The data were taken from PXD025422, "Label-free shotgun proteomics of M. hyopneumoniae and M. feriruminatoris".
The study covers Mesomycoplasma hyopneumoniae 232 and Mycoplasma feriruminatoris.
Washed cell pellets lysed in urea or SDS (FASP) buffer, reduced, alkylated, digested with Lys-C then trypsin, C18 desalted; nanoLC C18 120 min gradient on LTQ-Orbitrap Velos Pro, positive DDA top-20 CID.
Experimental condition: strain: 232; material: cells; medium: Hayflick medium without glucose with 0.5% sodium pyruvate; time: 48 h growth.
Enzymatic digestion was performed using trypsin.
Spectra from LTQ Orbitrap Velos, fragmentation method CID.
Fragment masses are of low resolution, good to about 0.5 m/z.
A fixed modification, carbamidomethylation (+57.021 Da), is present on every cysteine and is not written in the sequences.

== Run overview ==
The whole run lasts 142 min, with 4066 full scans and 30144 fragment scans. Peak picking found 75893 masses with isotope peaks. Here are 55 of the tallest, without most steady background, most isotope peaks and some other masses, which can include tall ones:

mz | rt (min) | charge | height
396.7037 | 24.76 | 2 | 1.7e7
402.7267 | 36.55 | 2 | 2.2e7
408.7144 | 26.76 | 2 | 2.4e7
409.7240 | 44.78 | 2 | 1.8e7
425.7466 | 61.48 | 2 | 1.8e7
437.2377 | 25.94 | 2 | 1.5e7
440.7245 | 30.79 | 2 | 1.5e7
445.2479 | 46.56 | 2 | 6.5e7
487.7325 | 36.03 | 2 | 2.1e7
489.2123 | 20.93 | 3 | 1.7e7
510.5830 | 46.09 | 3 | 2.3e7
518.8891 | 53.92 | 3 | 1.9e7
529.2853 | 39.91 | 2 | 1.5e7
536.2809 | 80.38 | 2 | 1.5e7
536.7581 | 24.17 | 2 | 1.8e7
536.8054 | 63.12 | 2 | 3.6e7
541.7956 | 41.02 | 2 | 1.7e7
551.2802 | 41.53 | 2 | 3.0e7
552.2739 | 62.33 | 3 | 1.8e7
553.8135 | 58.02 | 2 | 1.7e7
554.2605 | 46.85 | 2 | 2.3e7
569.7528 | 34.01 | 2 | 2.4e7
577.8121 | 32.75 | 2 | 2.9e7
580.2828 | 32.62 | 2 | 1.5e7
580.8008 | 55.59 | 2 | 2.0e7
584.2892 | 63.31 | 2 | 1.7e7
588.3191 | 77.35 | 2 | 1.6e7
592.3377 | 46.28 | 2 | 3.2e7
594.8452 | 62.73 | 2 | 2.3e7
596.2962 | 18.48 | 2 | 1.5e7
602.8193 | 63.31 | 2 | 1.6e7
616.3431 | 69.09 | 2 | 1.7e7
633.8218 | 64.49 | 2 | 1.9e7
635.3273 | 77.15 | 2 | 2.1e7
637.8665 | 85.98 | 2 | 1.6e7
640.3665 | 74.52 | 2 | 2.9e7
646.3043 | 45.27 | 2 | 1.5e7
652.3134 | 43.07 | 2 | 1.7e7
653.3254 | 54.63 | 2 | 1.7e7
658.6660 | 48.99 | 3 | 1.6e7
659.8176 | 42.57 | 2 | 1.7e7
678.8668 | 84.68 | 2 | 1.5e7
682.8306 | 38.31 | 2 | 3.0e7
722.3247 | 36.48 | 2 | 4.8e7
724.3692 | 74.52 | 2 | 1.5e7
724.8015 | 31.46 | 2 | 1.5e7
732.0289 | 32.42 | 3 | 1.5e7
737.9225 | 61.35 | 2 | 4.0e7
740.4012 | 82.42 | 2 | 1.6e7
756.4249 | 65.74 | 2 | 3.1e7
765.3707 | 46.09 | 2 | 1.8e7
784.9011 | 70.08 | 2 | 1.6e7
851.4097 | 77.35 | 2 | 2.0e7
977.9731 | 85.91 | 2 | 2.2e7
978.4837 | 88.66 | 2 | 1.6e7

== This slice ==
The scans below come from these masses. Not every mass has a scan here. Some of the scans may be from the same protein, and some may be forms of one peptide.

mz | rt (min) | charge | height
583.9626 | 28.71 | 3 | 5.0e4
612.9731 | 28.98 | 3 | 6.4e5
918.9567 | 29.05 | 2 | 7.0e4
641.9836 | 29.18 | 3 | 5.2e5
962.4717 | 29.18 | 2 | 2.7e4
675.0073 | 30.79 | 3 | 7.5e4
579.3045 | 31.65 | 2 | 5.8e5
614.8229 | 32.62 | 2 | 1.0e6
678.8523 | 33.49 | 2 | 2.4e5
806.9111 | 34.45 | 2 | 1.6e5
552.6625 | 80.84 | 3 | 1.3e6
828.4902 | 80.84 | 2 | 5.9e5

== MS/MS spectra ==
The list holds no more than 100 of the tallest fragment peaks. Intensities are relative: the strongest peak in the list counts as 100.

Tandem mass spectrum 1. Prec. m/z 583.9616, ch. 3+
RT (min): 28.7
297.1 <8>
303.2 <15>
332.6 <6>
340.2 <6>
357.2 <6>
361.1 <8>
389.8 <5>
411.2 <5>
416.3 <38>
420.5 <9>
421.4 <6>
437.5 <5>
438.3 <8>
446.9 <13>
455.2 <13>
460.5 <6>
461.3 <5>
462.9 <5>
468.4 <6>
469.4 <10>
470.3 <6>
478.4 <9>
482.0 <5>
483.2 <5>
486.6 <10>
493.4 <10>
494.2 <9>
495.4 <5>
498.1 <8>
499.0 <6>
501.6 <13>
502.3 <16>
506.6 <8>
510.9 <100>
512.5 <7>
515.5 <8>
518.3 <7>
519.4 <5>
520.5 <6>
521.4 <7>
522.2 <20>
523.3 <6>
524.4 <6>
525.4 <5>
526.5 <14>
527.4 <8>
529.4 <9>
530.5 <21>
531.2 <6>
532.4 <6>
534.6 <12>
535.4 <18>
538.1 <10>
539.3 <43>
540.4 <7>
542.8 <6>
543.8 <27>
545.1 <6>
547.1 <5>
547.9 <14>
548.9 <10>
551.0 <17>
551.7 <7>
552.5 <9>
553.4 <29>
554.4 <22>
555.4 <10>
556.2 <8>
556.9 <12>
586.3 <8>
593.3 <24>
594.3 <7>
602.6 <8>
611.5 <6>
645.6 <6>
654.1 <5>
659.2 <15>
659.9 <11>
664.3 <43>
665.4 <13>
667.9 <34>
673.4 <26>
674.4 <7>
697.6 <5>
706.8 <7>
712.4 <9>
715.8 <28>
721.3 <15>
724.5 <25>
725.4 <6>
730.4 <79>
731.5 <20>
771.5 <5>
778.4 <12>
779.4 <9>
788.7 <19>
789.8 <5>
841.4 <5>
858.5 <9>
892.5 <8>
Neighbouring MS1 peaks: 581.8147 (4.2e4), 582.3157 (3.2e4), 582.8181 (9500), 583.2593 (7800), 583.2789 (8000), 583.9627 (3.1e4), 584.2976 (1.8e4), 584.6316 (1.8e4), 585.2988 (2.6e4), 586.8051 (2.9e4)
Annotation: 303.2 y2+, 416.3 y3+, 446.9 b9++, 510.9 b10++, 522.2 b4+, 523.3 b4+ 13C, 529.4 y4+, 539.3 b11++, 543.8 y11++, 586.3 y5+, 593.3 b5+, 594.3 b5+ 13C, 664.3 b6+, 665.4 b6+ 13C, 667.9 b14++, 673.4 y6+, 674.4 y6+ 13C, 712.4 y7-H2O+, 721.3 b7+, 724.5 b15++, 730.4 y7+, 731.5 y7+ 13C, 778.4 b8+, 858.5 y8+, 892.5 b9+
Rank 1: HQQQAAGGNQGSGLIQR (99%)
Protein: Uncharacterized protein (mhp493, Q600G2, Mesomycoplasma hyopneumoniae)

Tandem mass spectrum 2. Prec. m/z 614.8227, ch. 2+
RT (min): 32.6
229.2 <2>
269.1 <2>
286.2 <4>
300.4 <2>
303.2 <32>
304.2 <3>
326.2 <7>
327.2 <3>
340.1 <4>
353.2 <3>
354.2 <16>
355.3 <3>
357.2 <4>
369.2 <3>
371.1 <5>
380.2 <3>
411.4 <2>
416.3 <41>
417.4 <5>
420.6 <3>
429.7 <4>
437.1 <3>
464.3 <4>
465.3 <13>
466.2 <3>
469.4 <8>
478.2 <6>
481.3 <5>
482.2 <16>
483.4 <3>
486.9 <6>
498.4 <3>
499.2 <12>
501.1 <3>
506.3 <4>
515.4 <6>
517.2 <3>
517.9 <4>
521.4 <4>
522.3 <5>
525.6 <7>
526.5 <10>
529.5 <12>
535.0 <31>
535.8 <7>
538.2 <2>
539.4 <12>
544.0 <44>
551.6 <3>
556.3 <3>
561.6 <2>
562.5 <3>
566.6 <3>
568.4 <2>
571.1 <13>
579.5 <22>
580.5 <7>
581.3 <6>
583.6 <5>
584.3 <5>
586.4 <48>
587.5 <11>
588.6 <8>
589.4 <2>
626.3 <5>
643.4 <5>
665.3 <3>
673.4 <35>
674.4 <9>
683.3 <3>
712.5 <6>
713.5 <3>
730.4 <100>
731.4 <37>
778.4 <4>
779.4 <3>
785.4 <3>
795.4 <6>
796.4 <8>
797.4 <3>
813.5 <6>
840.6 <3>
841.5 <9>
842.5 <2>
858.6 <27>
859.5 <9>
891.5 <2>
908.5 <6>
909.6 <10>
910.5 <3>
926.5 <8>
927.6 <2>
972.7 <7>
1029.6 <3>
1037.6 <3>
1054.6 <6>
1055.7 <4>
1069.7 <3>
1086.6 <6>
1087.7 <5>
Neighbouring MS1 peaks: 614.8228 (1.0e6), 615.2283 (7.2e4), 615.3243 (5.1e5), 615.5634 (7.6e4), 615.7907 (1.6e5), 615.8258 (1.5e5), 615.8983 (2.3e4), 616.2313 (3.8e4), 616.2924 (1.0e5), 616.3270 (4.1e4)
Relative to scan 1, the neutral mass is about 521.23 Da lighter. Shared peaks include scan 1's y2+, y3+, y4+, y5+, y6+, y7+, y8+ and y11++. Shifted by that mass: that scan's b9+ to 371.1 (b5+ here).
Annotation: 229.2 a4+, 286.2 y2-NH3+, 303.2 y2+, 353.2 b5-H2O+, 354.2 b5-NH3+, 355.3 b5-NH3+ 13C, 371.1 b5+, 416.3 y3+, 417.4 y3+ 13C, 481.3 b6-H2O+, 482.2 b6-NH3+, 483.4 b6-NH3+ 13C, 499.2 b6+, 529.5 y4+, 535.0 y11-H2O++, 539.4 b7-NH3+, 544.0 y11++, 556.3 b7+, 568.4 y5-H2O+, 579.5 y12++, 586.4 y5+, 587.5 y5+ 13C, 626.3 b8-NH3+, 643.4 b8+, 673.4 y6+, 674.4 y6+ 13C, 683.3 b9-NH3+, 712.5 y7-H2O+, 730.4 y7+, 731.4 y7+ 13C, 795.4 b10-H2O+, 796.4 b10-NH3+, 797.4 b10-NH3+ 13C, 813.5 b10+, 841.5 y8-NH3+, 842.5 y8-NH3+ 13C, 858.6 y8+, 859.5 y8+ 13C, 908.5 b11-H2O+, 909.6 b11-NH3+, 910.5 b11-NH3+ 13C, 926.5 b11+, 927.6 b11+ 13C, 1029.6 y10+, 1054.6 b12+, 1055.7 b12+ 13C, 1086.6 y11+, 1087.7 y11+ 13C
Rank 1: AAGGNQGSGLIQR (99%)
Protein: Uncharacterized protein (mhp493, Q600G2, Mesomycoplasma hyopneumoniae)

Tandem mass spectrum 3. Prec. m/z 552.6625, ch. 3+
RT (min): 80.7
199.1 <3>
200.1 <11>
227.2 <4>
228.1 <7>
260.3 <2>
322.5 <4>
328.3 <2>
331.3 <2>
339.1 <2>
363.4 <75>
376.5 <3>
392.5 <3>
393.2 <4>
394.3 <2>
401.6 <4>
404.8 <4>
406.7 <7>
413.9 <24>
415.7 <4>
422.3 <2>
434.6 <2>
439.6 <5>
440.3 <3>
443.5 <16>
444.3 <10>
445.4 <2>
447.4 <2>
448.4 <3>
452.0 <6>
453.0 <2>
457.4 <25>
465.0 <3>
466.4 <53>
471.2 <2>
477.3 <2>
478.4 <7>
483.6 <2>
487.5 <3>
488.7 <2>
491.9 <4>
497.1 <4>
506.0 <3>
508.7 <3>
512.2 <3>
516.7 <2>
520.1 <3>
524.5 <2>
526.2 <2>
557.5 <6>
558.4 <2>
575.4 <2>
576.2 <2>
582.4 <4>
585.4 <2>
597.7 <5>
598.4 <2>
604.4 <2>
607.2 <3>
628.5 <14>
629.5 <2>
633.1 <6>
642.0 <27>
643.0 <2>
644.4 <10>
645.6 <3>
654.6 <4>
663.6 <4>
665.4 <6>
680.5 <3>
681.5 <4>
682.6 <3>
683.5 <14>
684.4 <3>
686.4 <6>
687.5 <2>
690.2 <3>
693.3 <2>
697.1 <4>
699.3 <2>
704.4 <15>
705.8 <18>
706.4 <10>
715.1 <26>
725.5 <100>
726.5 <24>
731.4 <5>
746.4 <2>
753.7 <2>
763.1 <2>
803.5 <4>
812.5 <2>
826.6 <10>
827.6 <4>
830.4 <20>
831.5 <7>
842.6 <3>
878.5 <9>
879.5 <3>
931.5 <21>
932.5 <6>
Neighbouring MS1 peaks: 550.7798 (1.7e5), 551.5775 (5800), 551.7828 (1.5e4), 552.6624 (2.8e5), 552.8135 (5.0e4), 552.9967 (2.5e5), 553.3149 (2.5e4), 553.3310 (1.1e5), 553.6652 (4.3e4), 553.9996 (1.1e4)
Annotation: 200.1 a2+, 228.1 b2+, 328.3 a3+, 331.3 y3+, 363.4 y7++, 413.9 y8++, 444.3 y4+, 445.4 y4+ 13C, 457.4 b8-H2O++, 466.4 b8++, 582.4 b5+, 628.5 y6+, 629.5 y6+ 13C, 642.0 y12-H2O++, 665.4 b6-H2O+, 683.5 b6+, 684.4 b6+ 13C, 715.1 y13++, 725.5 y7+, 726.5 y7+ 13C, 826.6 y8+, 827.6 y8+ 13C, 830.4 b7+, 831.5 b7+ 13C, 931.5 b8+, 932.5 b8+ 13C
Rank 1: NIKPETFTPALIALK (99%)
Protein: Uncharacterized protein (mhp493, Q600G2, Mesomycoplasma hyopneumoniae)

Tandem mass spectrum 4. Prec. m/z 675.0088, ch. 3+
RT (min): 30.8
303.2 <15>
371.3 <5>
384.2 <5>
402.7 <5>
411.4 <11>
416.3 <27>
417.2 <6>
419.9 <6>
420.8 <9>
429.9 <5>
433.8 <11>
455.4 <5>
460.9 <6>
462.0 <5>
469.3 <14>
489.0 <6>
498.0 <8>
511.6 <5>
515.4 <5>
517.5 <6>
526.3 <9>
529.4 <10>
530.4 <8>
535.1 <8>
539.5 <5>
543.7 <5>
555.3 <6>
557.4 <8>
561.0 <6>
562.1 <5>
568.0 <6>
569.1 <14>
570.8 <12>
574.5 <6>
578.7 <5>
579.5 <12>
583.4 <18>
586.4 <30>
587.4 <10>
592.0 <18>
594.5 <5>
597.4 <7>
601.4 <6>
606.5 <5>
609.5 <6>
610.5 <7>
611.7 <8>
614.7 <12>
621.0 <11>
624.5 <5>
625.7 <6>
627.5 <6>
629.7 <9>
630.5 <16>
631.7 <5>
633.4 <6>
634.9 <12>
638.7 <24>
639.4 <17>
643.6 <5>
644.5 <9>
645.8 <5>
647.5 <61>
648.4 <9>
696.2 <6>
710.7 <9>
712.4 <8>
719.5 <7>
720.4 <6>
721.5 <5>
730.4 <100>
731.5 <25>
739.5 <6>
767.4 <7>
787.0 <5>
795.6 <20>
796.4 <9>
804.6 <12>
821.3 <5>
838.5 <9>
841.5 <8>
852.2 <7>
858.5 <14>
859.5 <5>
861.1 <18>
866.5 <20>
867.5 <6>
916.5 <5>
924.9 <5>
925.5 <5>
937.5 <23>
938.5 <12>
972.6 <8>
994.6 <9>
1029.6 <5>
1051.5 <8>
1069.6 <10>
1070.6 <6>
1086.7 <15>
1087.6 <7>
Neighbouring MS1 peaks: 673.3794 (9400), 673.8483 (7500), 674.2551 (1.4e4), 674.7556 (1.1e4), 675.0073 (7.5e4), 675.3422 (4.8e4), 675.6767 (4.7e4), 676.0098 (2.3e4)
Compared with scan 1, the neutral mass is about 273.14 Da heavier. The peaks in common include that scan's y2+, y3+, y4+, y5+, y7+ and y8+. Moved by the same mass, divided by the ion's charge: scan 1's b5+ to 866.5 (b8+ here), b6+ to 937.5 (b9+ here), b7+ to 994.6 (b10+ here), b8+ to 1051.5 (b11+ here), b9++ to 583.4 (b12++ here).
Annotation: 303.2 y2+, 416.3 y3+, 417.2 y3+ 13C, 433.8 b8++, 469.3 b9++, 515.4 y10++, 526.3 b11++, 529.4 y4+, 579.5 y12++, 583.4 b12++, 586.4 y5+, 587.4 y5+ 13C, 647.5 b13++, 730.4 y7+, 731.5 y7+ 13C, 795.6 b17-H2O++ or b7+, 804.6 b17++, 838.5 a8+, 841.5 y8-NH3+, 858.5 y8+, 859.5 y8+ 13C, 861.1 b18++, 866.5 b8+, 867.5 b8+ 13C, 937.5 b9+, 938.5 b9+ 13C, 972.6 y9+, 994.6 b10+, 1029.6 y10+, 1051.5 b11+, 1086.7 y11+, 1087.6 y11+ 13C
Rank 1: VSSHQQQAAGGNQGSGLIQR (99%)
Protein: Uncharacterized protein (mhp493, Q600G2, Mesomycoplasma hyopneumoniae)

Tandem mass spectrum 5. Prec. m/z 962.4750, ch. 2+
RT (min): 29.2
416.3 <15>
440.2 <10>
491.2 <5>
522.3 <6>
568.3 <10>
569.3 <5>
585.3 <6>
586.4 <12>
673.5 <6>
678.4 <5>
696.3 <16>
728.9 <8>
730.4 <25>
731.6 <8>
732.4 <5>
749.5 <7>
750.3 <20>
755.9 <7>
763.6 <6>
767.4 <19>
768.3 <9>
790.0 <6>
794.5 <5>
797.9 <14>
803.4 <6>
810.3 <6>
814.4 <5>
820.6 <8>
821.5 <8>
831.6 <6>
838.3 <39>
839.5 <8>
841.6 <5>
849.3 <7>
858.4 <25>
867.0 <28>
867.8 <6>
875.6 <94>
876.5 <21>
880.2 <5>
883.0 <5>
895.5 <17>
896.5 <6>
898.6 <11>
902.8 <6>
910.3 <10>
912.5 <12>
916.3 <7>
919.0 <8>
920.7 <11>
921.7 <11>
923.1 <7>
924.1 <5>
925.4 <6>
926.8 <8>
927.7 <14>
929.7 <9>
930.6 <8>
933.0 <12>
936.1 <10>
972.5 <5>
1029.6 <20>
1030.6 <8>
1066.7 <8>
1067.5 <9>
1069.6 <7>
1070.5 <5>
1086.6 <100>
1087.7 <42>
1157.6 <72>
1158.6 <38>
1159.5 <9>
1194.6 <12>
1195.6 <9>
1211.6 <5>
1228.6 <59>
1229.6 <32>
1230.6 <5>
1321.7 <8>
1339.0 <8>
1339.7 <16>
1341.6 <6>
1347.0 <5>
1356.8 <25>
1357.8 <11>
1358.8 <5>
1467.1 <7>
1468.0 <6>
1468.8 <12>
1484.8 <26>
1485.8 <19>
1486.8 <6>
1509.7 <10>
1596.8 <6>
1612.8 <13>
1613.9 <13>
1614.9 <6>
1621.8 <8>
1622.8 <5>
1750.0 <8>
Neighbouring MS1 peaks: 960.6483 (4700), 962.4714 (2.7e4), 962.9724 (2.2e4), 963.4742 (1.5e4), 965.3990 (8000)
Compared with scan 4, this peptide measures about 99.07 Da lighter. Recurring here: that scan's y3+, y5+, y7+, y8+, y9+, y10+ and y11+. Shifted by that mass: that scan's b8+ to 767.4 (b7+ here), b9+ to 838.3 (b8+ here), b10+ to 895.5 (b9+ here).
Annotation: 416.3 y3+, 440.2 b4+, 568.3 b5+, 586.4 y5+, 673.5 y6+, 678.4 b6-H2O+, 696.3 b6+, 730.4 y7+, 731.6 y7+ 13C, 749.5 b7-H2O+, 750.3 b7-NH3+, 767.4 b7+, 768.3 b7+ 13C, 797.9 y16-H2O++, 810.3 a8+, 838.3 b8+, 839.5 b8+ 13C, 858.4 y8+, 875.6 y17++ or b18++, 895.5 b9+, 896.5 b9+ 13C, 919.0 y18++, 972.5 y9+, 1029.6 y10+, 1030.6 y10+ 13C, 1069.6 y11-NH3+, 1070.5 y11-NH3+ 13C, 1086.6 y11+, 1087.7 y11+ 13C, 1157.6 y12+, 1158.6 y12+ 13C, 1194.6 b12+, 1195.6 b12+ 13C, 1211.6 y13-NH3+, 1228.6 y13+, 1229.6 y13+ 13C, 1339.7 y14-NH3+, 1356.8 y14+, 1357.8 y14+ 13C, 1484.8 y15+, 1485.8 y15+ 13C, 1612.8 y16+, 1613.9 y16+ 13C, 1621.8 b17+, 1622.8 b17+ 13C, 1750.0 y17+
Rank 1: SSHQQQAAGGNQGSGLIQR (99%)
Protein: Uncharacterized protein (mhp493, Q600G2, Mesomycoplasma hyopneumoniae)

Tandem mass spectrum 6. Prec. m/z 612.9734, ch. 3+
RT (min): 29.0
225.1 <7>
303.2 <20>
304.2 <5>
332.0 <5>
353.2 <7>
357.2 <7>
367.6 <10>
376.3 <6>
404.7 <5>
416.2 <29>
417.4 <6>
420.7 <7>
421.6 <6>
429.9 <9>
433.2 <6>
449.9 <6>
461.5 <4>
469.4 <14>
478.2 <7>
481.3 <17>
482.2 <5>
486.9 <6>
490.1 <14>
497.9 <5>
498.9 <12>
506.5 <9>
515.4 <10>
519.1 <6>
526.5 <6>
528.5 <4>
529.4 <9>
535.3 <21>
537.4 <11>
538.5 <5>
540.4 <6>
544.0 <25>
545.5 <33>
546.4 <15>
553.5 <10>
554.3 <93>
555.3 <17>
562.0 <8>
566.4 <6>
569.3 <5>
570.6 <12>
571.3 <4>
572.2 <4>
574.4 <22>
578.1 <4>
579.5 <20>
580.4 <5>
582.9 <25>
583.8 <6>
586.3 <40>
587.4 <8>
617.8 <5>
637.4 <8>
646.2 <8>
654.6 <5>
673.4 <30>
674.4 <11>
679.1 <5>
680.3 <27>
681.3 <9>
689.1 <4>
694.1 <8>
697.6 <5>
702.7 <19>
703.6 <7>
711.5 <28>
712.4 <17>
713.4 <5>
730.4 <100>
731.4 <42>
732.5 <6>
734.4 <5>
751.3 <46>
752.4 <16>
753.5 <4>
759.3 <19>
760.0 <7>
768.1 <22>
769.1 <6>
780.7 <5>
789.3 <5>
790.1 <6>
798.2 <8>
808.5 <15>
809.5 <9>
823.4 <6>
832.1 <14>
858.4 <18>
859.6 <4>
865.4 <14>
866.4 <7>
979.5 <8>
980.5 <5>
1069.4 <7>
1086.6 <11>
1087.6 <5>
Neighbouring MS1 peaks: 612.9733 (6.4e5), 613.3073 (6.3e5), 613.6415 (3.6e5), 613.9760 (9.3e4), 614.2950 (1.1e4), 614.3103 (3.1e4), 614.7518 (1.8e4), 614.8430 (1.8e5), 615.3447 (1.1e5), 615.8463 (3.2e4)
Against scan 1, the neutral mass is about 87.04 Da heavier. Recurring here: scan 1's y2+, y3+, y4+, y5+, y6+, y7+, y8+ and y11++. Shifted by that mass: scan 1's b5+ to 680.3 (b6+ here), b6+ to 751.3 (b7+ here), b7+ to 808.5 (b8+ here), b8+ to 865.4 (b9+ here), b9+ to 979.5 (b10+ here).
Annotation: 225.1 b2+, 303.2 y2+, 353.2 b3+, 416.2 y3+, 417.4 y3+ 13C, 429.9 y8++, 433.2 b9++, 481.3 b4+ or b10-H2O++, 486.9 y9++, 490.1 b10++, 515.4 y10++, 529.4 y4+, 544.0 y11++, 545.5 b11-H2O++, 554.3 b11++, 569.3 y5-NH3+, 579.5 y12++, 582.9 b12++, 586.3 y5+, 587.4 y5+ 13C, 673.4 y6+, 674.4 y6+ 13C, 680.3 b6+, 681.3 b6+ 13C, 711.5 b15++, 730.4 y7+, 731.4 y7+ 13C, 751.3 b7+, 752.4 b7+ 13C, 768.1 b16++, 808.5 b8+, 809.5 b8+ 13C, 832.1 b17++, 858.4 y8+, 859.6 y8+ 13C, 865.4 b9+, 979.5 b10+, 980.5 b10+ 13C, 1086.6 y11+, 1087.6 y11+ 13C
Rank 1: SHQQQAAGGNQGSGLIQR (99%)
Protein: Uncharacterized protein (mhp493, Q600G2, Mesomycoplasma hyopneumoniae)

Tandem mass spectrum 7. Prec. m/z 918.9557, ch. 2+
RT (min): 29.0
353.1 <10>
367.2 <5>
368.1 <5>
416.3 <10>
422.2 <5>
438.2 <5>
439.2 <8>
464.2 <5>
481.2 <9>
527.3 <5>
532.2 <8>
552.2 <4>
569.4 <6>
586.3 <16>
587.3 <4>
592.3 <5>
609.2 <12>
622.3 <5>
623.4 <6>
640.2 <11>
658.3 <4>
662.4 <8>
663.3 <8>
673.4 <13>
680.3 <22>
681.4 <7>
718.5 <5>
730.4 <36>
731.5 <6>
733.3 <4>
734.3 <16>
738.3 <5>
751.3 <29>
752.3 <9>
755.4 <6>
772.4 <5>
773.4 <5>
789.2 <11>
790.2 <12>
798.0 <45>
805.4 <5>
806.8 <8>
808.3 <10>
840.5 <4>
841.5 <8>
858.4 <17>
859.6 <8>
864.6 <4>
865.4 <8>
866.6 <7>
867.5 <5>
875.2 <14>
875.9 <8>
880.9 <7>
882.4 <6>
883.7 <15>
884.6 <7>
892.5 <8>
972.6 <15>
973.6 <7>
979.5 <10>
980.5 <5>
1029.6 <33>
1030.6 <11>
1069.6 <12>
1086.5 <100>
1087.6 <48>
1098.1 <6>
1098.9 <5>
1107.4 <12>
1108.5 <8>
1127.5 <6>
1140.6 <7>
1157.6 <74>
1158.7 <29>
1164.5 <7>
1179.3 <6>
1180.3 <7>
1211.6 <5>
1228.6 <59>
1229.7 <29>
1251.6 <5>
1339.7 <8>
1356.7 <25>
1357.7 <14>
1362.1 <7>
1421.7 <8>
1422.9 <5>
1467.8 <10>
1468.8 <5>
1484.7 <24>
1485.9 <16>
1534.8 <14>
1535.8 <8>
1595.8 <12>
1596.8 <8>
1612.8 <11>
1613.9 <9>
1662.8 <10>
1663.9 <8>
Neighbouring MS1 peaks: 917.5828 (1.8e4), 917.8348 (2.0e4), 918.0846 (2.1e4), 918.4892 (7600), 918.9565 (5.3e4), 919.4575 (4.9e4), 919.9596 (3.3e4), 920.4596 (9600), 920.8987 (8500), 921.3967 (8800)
Same neutral mass as scan 6, at another charge and at about the same time. Shared peaks include that scan's b9+, b10+, y3+, y5+, y6+, y7+, y8+ and y11+.
Annotation: 353.1 b3+, 416.3 y3+, 464.2 b4-NH3+, 481.2 b4+, 569.4 y5-NH3+, 586.3 y5+, 587.3 y5+ 13C, 592.3 b5-NH3+, 609.2 b5+, 673.4 y6+, 680.3 b6+, 681.4 b6+ 13C, 730.4 y7+, 731.5 y7+ 13C, 733.3 b7-H2O+, 734.3 b7-NH3+, 751.3 b7+, 752.3 b7+ 13C, 798.0 y16-H2O++, 808.3 b8+, 840.5 y8-H2O+, 841.5 y8-NH3+, 858.4 y8+, 859.6 y8+ 13C, 865.4 b9+, 875.9 y17++, 972.6 y9+, 973.6 y9+ 13C, 979.5 b10+, 980.5 b10+ 13C, 1029.6 y10+, 1030.6 y10+ 13C, 1069.6 y11-NH3+, 1086.5 y11+, 1087.6 y11+ 13C, 1107.4 b11+, 1108.5 b11+ 13C, 1140.6 y12-NH3+, 1157.6 y12+, 1158.7 y12+ 13C, 1164.5 b12+, 1211.6 y13-NH3+, 1228.6 y13+, 1229.7 y13+ 13C, 1251.6 b13+, 1339.7 y14-NH3+, 1356.7 y14+, 1357.7 y14+ 13C, 1421.7 b15+, 1422.9 b15+ 13C, 1467.8 y15-NH3+, 1468.8 y15-NH3+ 13C, 1484.7 y15+, 1485.9 y15+ 13C, 1534.8 b16+, 1535.8 b16+ 13C, 1595.8 y16-NH3+, 1596.8 y16-NH3+ 13C, 1612.8 y16+, 1613.9 y16+ 13C, 1662.8 b17+, 1663.9 b17+ 13C
Rank 1: SHQQQAAGGNQGSGLIQR (99%)
Protein: Uncharacterized protein (mhp493, Q600G2, Mesomycoplasma hyopneumoniae)

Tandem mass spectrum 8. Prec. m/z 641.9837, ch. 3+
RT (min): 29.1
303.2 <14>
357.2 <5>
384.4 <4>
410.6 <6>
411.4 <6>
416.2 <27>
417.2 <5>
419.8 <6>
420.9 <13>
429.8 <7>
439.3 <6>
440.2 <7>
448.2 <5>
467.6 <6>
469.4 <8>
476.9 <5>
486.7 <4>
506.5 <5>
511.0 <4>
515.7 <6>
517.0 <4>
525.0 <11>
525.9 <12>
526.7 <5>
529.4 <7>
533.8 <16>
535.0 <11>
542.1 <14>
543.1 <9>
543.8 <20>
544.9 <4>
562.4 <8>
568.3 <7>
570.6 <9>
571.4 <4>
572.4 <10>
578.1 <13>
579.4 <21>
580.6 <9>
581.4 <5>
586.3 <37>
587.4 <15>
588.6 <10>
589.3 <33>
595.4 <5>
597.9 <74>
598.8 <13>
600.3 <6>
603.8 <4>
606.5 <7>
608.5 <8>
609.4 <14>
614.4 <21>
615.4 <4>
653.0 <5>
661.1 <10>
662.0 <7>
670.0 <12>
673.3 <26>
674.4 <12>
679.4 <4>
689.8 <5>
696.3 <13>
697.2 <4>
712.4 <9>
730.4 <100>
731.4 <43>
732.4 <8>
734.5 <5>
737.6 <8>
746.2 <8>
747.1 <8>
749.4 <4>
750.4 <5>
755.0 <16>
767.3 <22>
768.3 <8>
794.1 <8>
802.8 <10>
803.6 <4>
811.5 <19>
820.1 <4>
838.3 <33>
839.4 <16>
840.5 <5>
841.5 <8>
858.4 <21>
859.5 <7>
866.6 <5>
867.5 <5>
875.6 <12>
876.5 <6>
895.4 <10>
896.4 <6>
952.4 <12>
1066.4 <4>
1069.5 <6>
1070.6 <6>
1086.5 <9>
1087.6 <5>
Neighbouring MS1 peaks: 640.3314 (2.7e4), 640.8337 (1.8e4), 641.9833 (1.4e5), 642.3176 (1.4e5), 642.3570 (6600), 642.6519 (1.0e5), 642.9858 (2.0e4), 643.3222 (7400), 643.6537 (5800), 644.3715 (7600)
The same neutral mass as scan 5, at another charge and at about the same time. Shared peaks include that scan's b8+, b9+, y3+, y5+, y6+, y7+, y8+ and y11+.
Annotation: 303.2 y2+, 416.2 y3+, 417.2 y3+ 13C, 440.2 b4+, 448.2 b9++, 529.4 y4+, 533.8 b11++, 543.8 y11++, 579.4 y12++, 586.3 y5+, 587.4 y5+ 13C, 597.9 b12++, 670.0 b14++ or y14-H2O++, 673.3 y6+, 674.4 y6+ 13C, 696.3 b6+, 697.2 b6+ 13C, 712.4 y7-H2O+, 730.4 y7+, 731.4 y7+ 13C, 755.0 b16++, 767.3 b7+, 768.3 b7+ 13C, 811.5 b17++, 838.3 b8+, 839.4 b8+ 13C, 858.4 y8+, 859.5 y8+ 13C, 875.6 y17++ or b18++, 895.4 b9+, 896.4 b9+ 13C, 952.4 b10+, 1066.4 b11+, 1086.5 y11+, 1087.6 y11+ 13C
Rank 1: SSHQQQAAGGNQGSGLIQR (99%)
Protein: Uncharacterized protein (mhp493, Q600G2, Mesomycoplasma hyopneumoniae)

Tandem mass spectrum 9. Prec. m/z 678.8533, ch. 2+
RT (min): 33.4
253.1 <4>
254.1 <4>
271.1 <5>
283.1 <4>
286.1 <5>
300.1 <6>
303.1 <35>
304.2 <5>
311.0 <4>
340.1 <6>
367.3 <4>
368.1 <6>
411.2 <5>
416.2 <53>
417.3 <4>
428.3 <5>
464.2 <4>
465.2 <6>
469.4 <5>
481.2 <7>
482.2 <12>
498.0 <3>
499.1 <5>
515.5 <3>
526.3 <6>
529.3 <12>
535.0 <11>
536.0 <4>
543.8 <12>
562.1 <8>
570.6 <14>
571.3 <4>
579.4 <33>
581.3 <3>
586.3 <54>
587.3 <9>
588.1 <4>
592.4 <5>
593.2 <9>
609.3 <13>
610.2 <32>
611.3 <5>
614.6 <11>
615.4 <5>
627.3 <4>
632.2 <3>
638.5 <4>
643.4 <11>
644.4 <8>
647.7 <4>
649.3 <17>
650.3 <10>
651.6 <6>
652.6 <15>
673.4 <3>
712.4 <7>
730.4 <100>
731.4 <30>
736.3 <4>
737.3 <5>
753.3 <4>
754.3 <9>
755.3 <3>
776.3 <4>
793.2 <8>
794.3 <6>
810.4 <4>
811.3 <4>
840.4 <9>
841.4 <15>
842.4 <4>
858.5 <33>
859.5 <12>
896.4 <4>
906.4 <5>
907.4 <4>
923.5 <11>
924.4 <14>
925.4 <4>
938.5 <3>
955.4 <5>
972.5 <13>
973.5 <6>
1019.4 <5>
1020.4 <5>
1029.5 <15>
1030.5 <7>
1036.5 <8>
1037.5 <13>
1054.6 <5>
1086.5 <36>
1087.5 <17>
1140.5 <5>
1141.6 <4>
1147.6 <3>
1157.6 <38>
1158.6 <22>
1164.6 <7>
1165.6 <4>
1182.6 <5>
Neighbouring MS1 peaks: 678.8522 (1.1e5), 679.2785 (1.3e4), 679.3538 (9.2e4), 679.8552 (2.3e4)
Compared with scan 2, this peptide measures about 128.06 Da heavier. The peaks in common include scan 2's y5+, y6+, y7+, y8+, y10+, y11+, y11++ and y12++. Shifted by that mass: that scan's b6+ to 627.3 (b7+ here), b11+ to 1054.6 (b12+ here), b12+ to 1182.6 (b13+ here).
Annotation: 253.1 b3-H2O+, 271.1 b3+, 286.1 y2-NH3+, 300.1 a4+, 303.1 y2+, 311.0 b4-NH3+, 368.1 b5-NH3+, 416.2 y3+, 417.3 y3+ 13C, 481.2 b6-H2O+, 482.2 b6-NH3+, 529.3 y4+, 543.8 y11++, 579.4 y12++, 586.3 y5+, 587.3 y5+ 13C, 609.3 b7-H2O+, 610.2 b7-NH3+, 611.3 b7-NH3+ 13C, 627.3 b7+, 673.4 y6+, 712.4 y7-H2O+, 730.4 y7+, 731.4 y7+ 13C, 753.3 b9-H2O+, 754.3 b9-NH3+, 755.3 b9-NH3+ 13C, 810.4 b10-H2O+, 811.3 b10-NH3+, 840.4 y8-H2O+, 841.4 y8-NH3+, 842.4 y8-NH3+ 13C, 858.5 y8+, 859.5 y8+ 13C, 923.5 b11-H2O+, 924.4 b11-NH3+, 925.4 b11-NH3+ 13C, 955.4 y9-NH3+, 972.5 y9+, 973.5 y9+ 13C, 1029.5 y10+, 1030.5 y10+ 13C, 1036.5 b12-H2O+, 1037.5 b12-NH3+, 1054.6 b12+, 1086.5 y11+, 1087.5 y11+ 13C, 1140.5 y12-NH3+, 1141.6 y12-NH3+ 13C, 1157.6 y12+, 1158.6 y12+ 13C, 1164.6 b13-H2O+, 1182.6 b13+
Rank 1: QAAGGNQGSGLIQR (99%)
Protein: Uncharacterized protein (mhp493, Q600G2, Mesomycoplasma hyopneumoniae)

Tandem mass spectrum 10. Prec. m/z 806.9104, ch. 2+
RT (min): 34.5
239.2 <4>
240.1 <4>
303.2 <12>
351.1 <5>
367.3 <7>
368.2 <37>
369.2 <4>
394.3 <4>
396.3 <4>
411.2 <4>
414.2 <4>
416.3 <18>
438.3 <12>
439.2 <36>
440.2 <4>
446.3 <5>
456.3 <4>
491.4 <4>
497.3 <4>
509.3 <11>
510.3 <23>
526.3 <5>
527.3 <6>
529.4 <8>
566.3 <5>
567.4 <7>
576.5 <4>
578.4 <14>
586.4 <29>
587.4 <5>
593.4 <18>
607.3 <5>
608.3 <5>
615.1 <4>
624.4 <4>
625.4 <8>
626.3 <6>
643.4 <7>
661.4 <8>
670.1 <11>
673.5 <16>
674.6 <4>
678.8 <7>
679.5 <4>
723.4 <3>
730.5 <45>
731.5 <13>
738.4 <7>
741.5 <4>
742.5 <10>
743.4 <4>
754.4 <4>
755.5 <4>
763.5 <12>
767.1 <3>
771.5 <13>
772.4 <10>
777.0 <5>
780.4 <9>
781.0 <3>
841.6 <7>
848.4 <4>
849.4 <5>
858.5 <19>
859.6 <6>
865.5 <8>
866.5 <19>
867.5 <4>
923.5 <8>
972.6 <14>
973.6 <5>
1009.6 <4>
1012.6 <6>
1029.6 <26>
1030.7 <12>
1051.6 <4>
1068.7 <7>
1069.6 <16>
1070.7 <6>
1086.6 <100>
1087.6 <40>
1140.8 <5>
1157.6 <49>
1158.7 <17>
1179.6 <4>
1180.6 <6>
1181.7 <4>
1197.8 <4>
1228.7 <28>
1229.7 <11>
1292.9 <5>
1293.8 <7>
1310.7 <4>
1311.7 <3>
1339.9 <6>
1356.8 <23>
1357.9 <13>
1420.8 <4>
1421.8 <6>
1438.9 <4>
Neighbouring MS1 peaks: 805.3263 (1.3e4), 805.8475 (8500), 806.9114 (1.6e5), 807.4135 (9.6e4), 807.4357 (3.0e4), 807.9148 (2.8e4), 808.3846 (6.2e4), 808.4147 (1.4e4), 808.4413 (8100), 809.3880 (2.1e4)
Relative to scan 1, this peptide measures about 137.06 Da lighter. Recurring here: that scan's y2+, y3+, y4+, y5+, y6+, y7+ and y8+. Moved by the same mass: that scan's b5+ to 456.3 (b4+ here), b6+ to 527.3 (b5+ here), b9+ to 755.5 (b8+ here).
Annotation: 239.2 b2-H2O+, 240.1 b2-NH3+, 303.2 y2+, 367.3 b3-H2O+, 368.2 b3-NH3+, 369.2 b3-NH3+ 13C, 416.3 y3+, 438.3 b4-H2O+, 439.2 b4-NH3+, 440.2 b4-NH3+ 13C, 456.3 b4+, 509.3 b5-H2O+, 510.3 b5-NH3+, 527.3 b5+, 529.4 y4+, 566.3 b6-H2O+, 567.4 b6-NH3+, 586.4 y5+, 587.4 y5+ 13C, 624.4 b7-NH3+, 670.1 y14-H2O++, 673.5 y6+, 674.6 y6+ 13C, 730.5 y7+, 731.5 y7+ 13C, 738.4 b8-NH3+, 755.5 b8+, 841.6 y8-NH3+, 858.5 y8+, 859.6 y8+ 13C, 865.5 b9-H2O+, 866.5 b9-NH3+, 867.5 b9-NH3+ 13C, 923.5 b10-NH3+, 972.6 y9+, 973.6 y9+ 13C, 1009.6 b11-H2O+, 1012.6 y10-NH3+, 1029.6 y10+, 1030.7 y10+ 13C, 1069.6 y11-NH3+, 1070.7 y11-NH3+ 13C, 1086.6 y11+, 1087.6 y11+ 13C, 1157.6 y12+, 1158.7 y12+ 13C, 1179.6 b13-H2O+, 1180.6 b13-NH3+, 1181.7 b13-NH3+ 13C, 1228.7 y13+, 1229.7 y13+ 13C, 1293.8 b14-NH3+, 1310.7 b14+, 1311.7 b14+ 13C, 1356.8 y14+, 1357.9 y14+ 13C, 1420.8 b15-H2O+, 1421.8 b15-NH3+, 1438.9 b15+
Rank 1: QQQAAGGNQGSGLIQR (99%)
Protein: Uncharacterized protein (mhp493, Q600G2, Mesomycoplasma hyopneumoniae)

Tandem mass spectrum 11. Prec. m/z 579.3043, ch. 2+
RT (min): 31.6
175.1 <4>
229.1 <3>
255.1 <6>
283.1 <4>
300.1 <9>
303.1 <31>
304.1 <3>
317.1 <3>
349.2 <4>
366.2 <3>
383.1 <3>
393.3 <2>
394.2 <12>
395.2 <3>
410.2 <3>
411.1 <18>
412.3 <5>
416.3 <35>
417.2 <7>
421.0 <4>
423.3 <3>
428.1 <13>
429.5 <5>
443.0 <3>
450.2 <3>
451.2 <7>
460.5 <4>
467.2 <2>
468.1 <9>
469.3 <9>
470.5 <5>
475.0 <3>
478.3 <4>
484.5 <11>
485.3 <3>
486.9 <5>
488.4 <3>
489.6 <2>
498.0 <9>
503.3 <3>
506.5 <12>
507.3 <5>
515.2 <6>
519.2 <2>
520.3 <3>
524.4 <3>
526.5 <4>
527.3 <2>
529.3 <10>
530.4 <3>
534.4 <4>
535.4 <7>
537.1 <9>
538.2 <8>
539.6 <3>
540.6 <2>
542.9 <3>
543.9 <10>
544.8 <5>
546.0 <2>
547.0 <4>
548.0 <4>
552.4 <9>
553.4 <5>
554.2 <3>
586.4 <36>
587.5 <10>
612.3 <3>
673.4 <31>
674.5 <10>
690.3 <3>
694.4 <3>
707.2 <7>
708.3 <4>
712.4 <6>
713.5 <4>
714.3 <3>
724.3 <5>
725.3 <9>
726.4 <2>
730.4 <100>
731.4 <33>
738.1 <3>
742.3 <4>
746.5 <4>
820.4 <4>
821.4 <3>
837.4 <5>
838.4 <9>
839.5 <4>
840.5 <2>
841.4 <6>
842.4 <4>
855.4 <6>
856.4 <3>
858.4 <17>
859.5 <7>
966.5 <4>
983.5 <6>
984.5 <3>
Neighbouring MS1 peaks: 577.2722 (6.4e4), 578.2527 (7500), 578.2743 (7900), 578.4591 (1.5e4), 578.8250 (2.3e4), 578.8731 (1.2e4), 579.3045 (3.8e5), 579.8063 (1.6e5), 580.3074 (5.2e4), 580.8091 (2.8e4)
Relative to scan 2, this peptide measures about 71.04 Da lighter. Shared peaks include that scan's y2+, y3+, y4+, y5+, y6+, y7+, y8+ and y11++. Shifted by that mass: scan 2's b5+ to 300.1 (b4+ here), b6+ to 428.1 (b5+ here), b10+ to 742.3 (b9+ here), b11+ to 855.4 (b10+ here), b12+ to 983.5 (b11+ here).
Annotation: 175.1 y1+, 283.1 b4-NH3+, 300.1 b4+, 303.1 y2+, 410.2 b5-H2O+, 411.1 b5-NH3+, 412.3 b5-NH3+ 13C, 416.3 y3+, 417.2 y3+ 13C, 428.1 b5+, 467.2 b6-H2O+, 468.1 b6-NH3+, 506.5 y10-H2O++, 529.3 y4+, 530.4 y4+ 13C, 543.9 y11++, 586.4 y5+, 587.5 y5+ 13C, 673.4 y6+, 674.5 y6+ 13C, 712.4 y7-H2O+, 724.3 b9-H2O+, 725.3 b9-NH3+, 726.4 b9-NH3+ 13C, 730.4 y7+, 731.4 y7+ 13C, 742.3 b9+, 837.4 b10-H2O+, 838.4 b10-NH3+, 839.5 b10-NH3+ 13C, 841.4 y8-NH3+, 842.4 y8-NH3+ 13C, 855.4 b10+, 856.4 b10+ 13C, 858.4 y8+, 859.5 y8+ 13C, 966.5 b11-NH3+, 983.5 b11+, 984.5 b11+ 13C
Rank 1: AGGNQGSGLIQR (99%)
Protein: Uncharacterized protein (mhp493, Q600G2, Mesomycoplasma hyopneumoniae)

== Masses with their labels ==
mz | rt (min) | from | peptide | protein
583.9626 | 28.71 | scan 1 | HQQQAAGGNQGSGLIQR | mhp493
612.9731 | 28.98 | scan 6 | SHQQQAAGGNQGSGLIQR | mhp493
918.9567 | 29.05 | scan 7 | SHQQQAAGGNQGSGLIQR | mhp493
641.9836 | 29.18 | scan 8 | SSHQQQAAGGNQGSGLIQR | mhp493
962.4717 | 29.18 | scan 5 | SSHQQQAAGGNQGSGLIQR | mhp493
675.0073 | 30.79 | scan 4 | VSSHQQQAAGGNQGSGLIQR | mhp493
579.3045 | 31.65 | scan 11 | AGGNQGSGLIQR | mhp493
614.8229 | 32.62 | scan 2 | AAGGNQGSGLIQR | mhp493
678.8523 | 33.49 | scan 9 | QAAGGNQGSGLIQR | mhp493
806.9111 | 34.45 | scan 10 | QQQAAGGNQGSGLIQR | mhp493
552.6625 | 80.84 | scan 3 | NIKPETFTPALIALK | mhp493
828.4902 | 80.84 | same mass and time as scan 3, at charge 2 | NIKPETFTPALIALK | mhp493

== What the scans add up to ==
- Scans 1, 2, 3, 4, 5, 6, 7, 8, 9, 10 and 11: 9 peptides of Uncharacterized protein (mhp493, Q600G2, Mesomycoplasma hyopneumoniae). These scans cover residues 1377-1396 and 1400-1414 of its 1879 residues.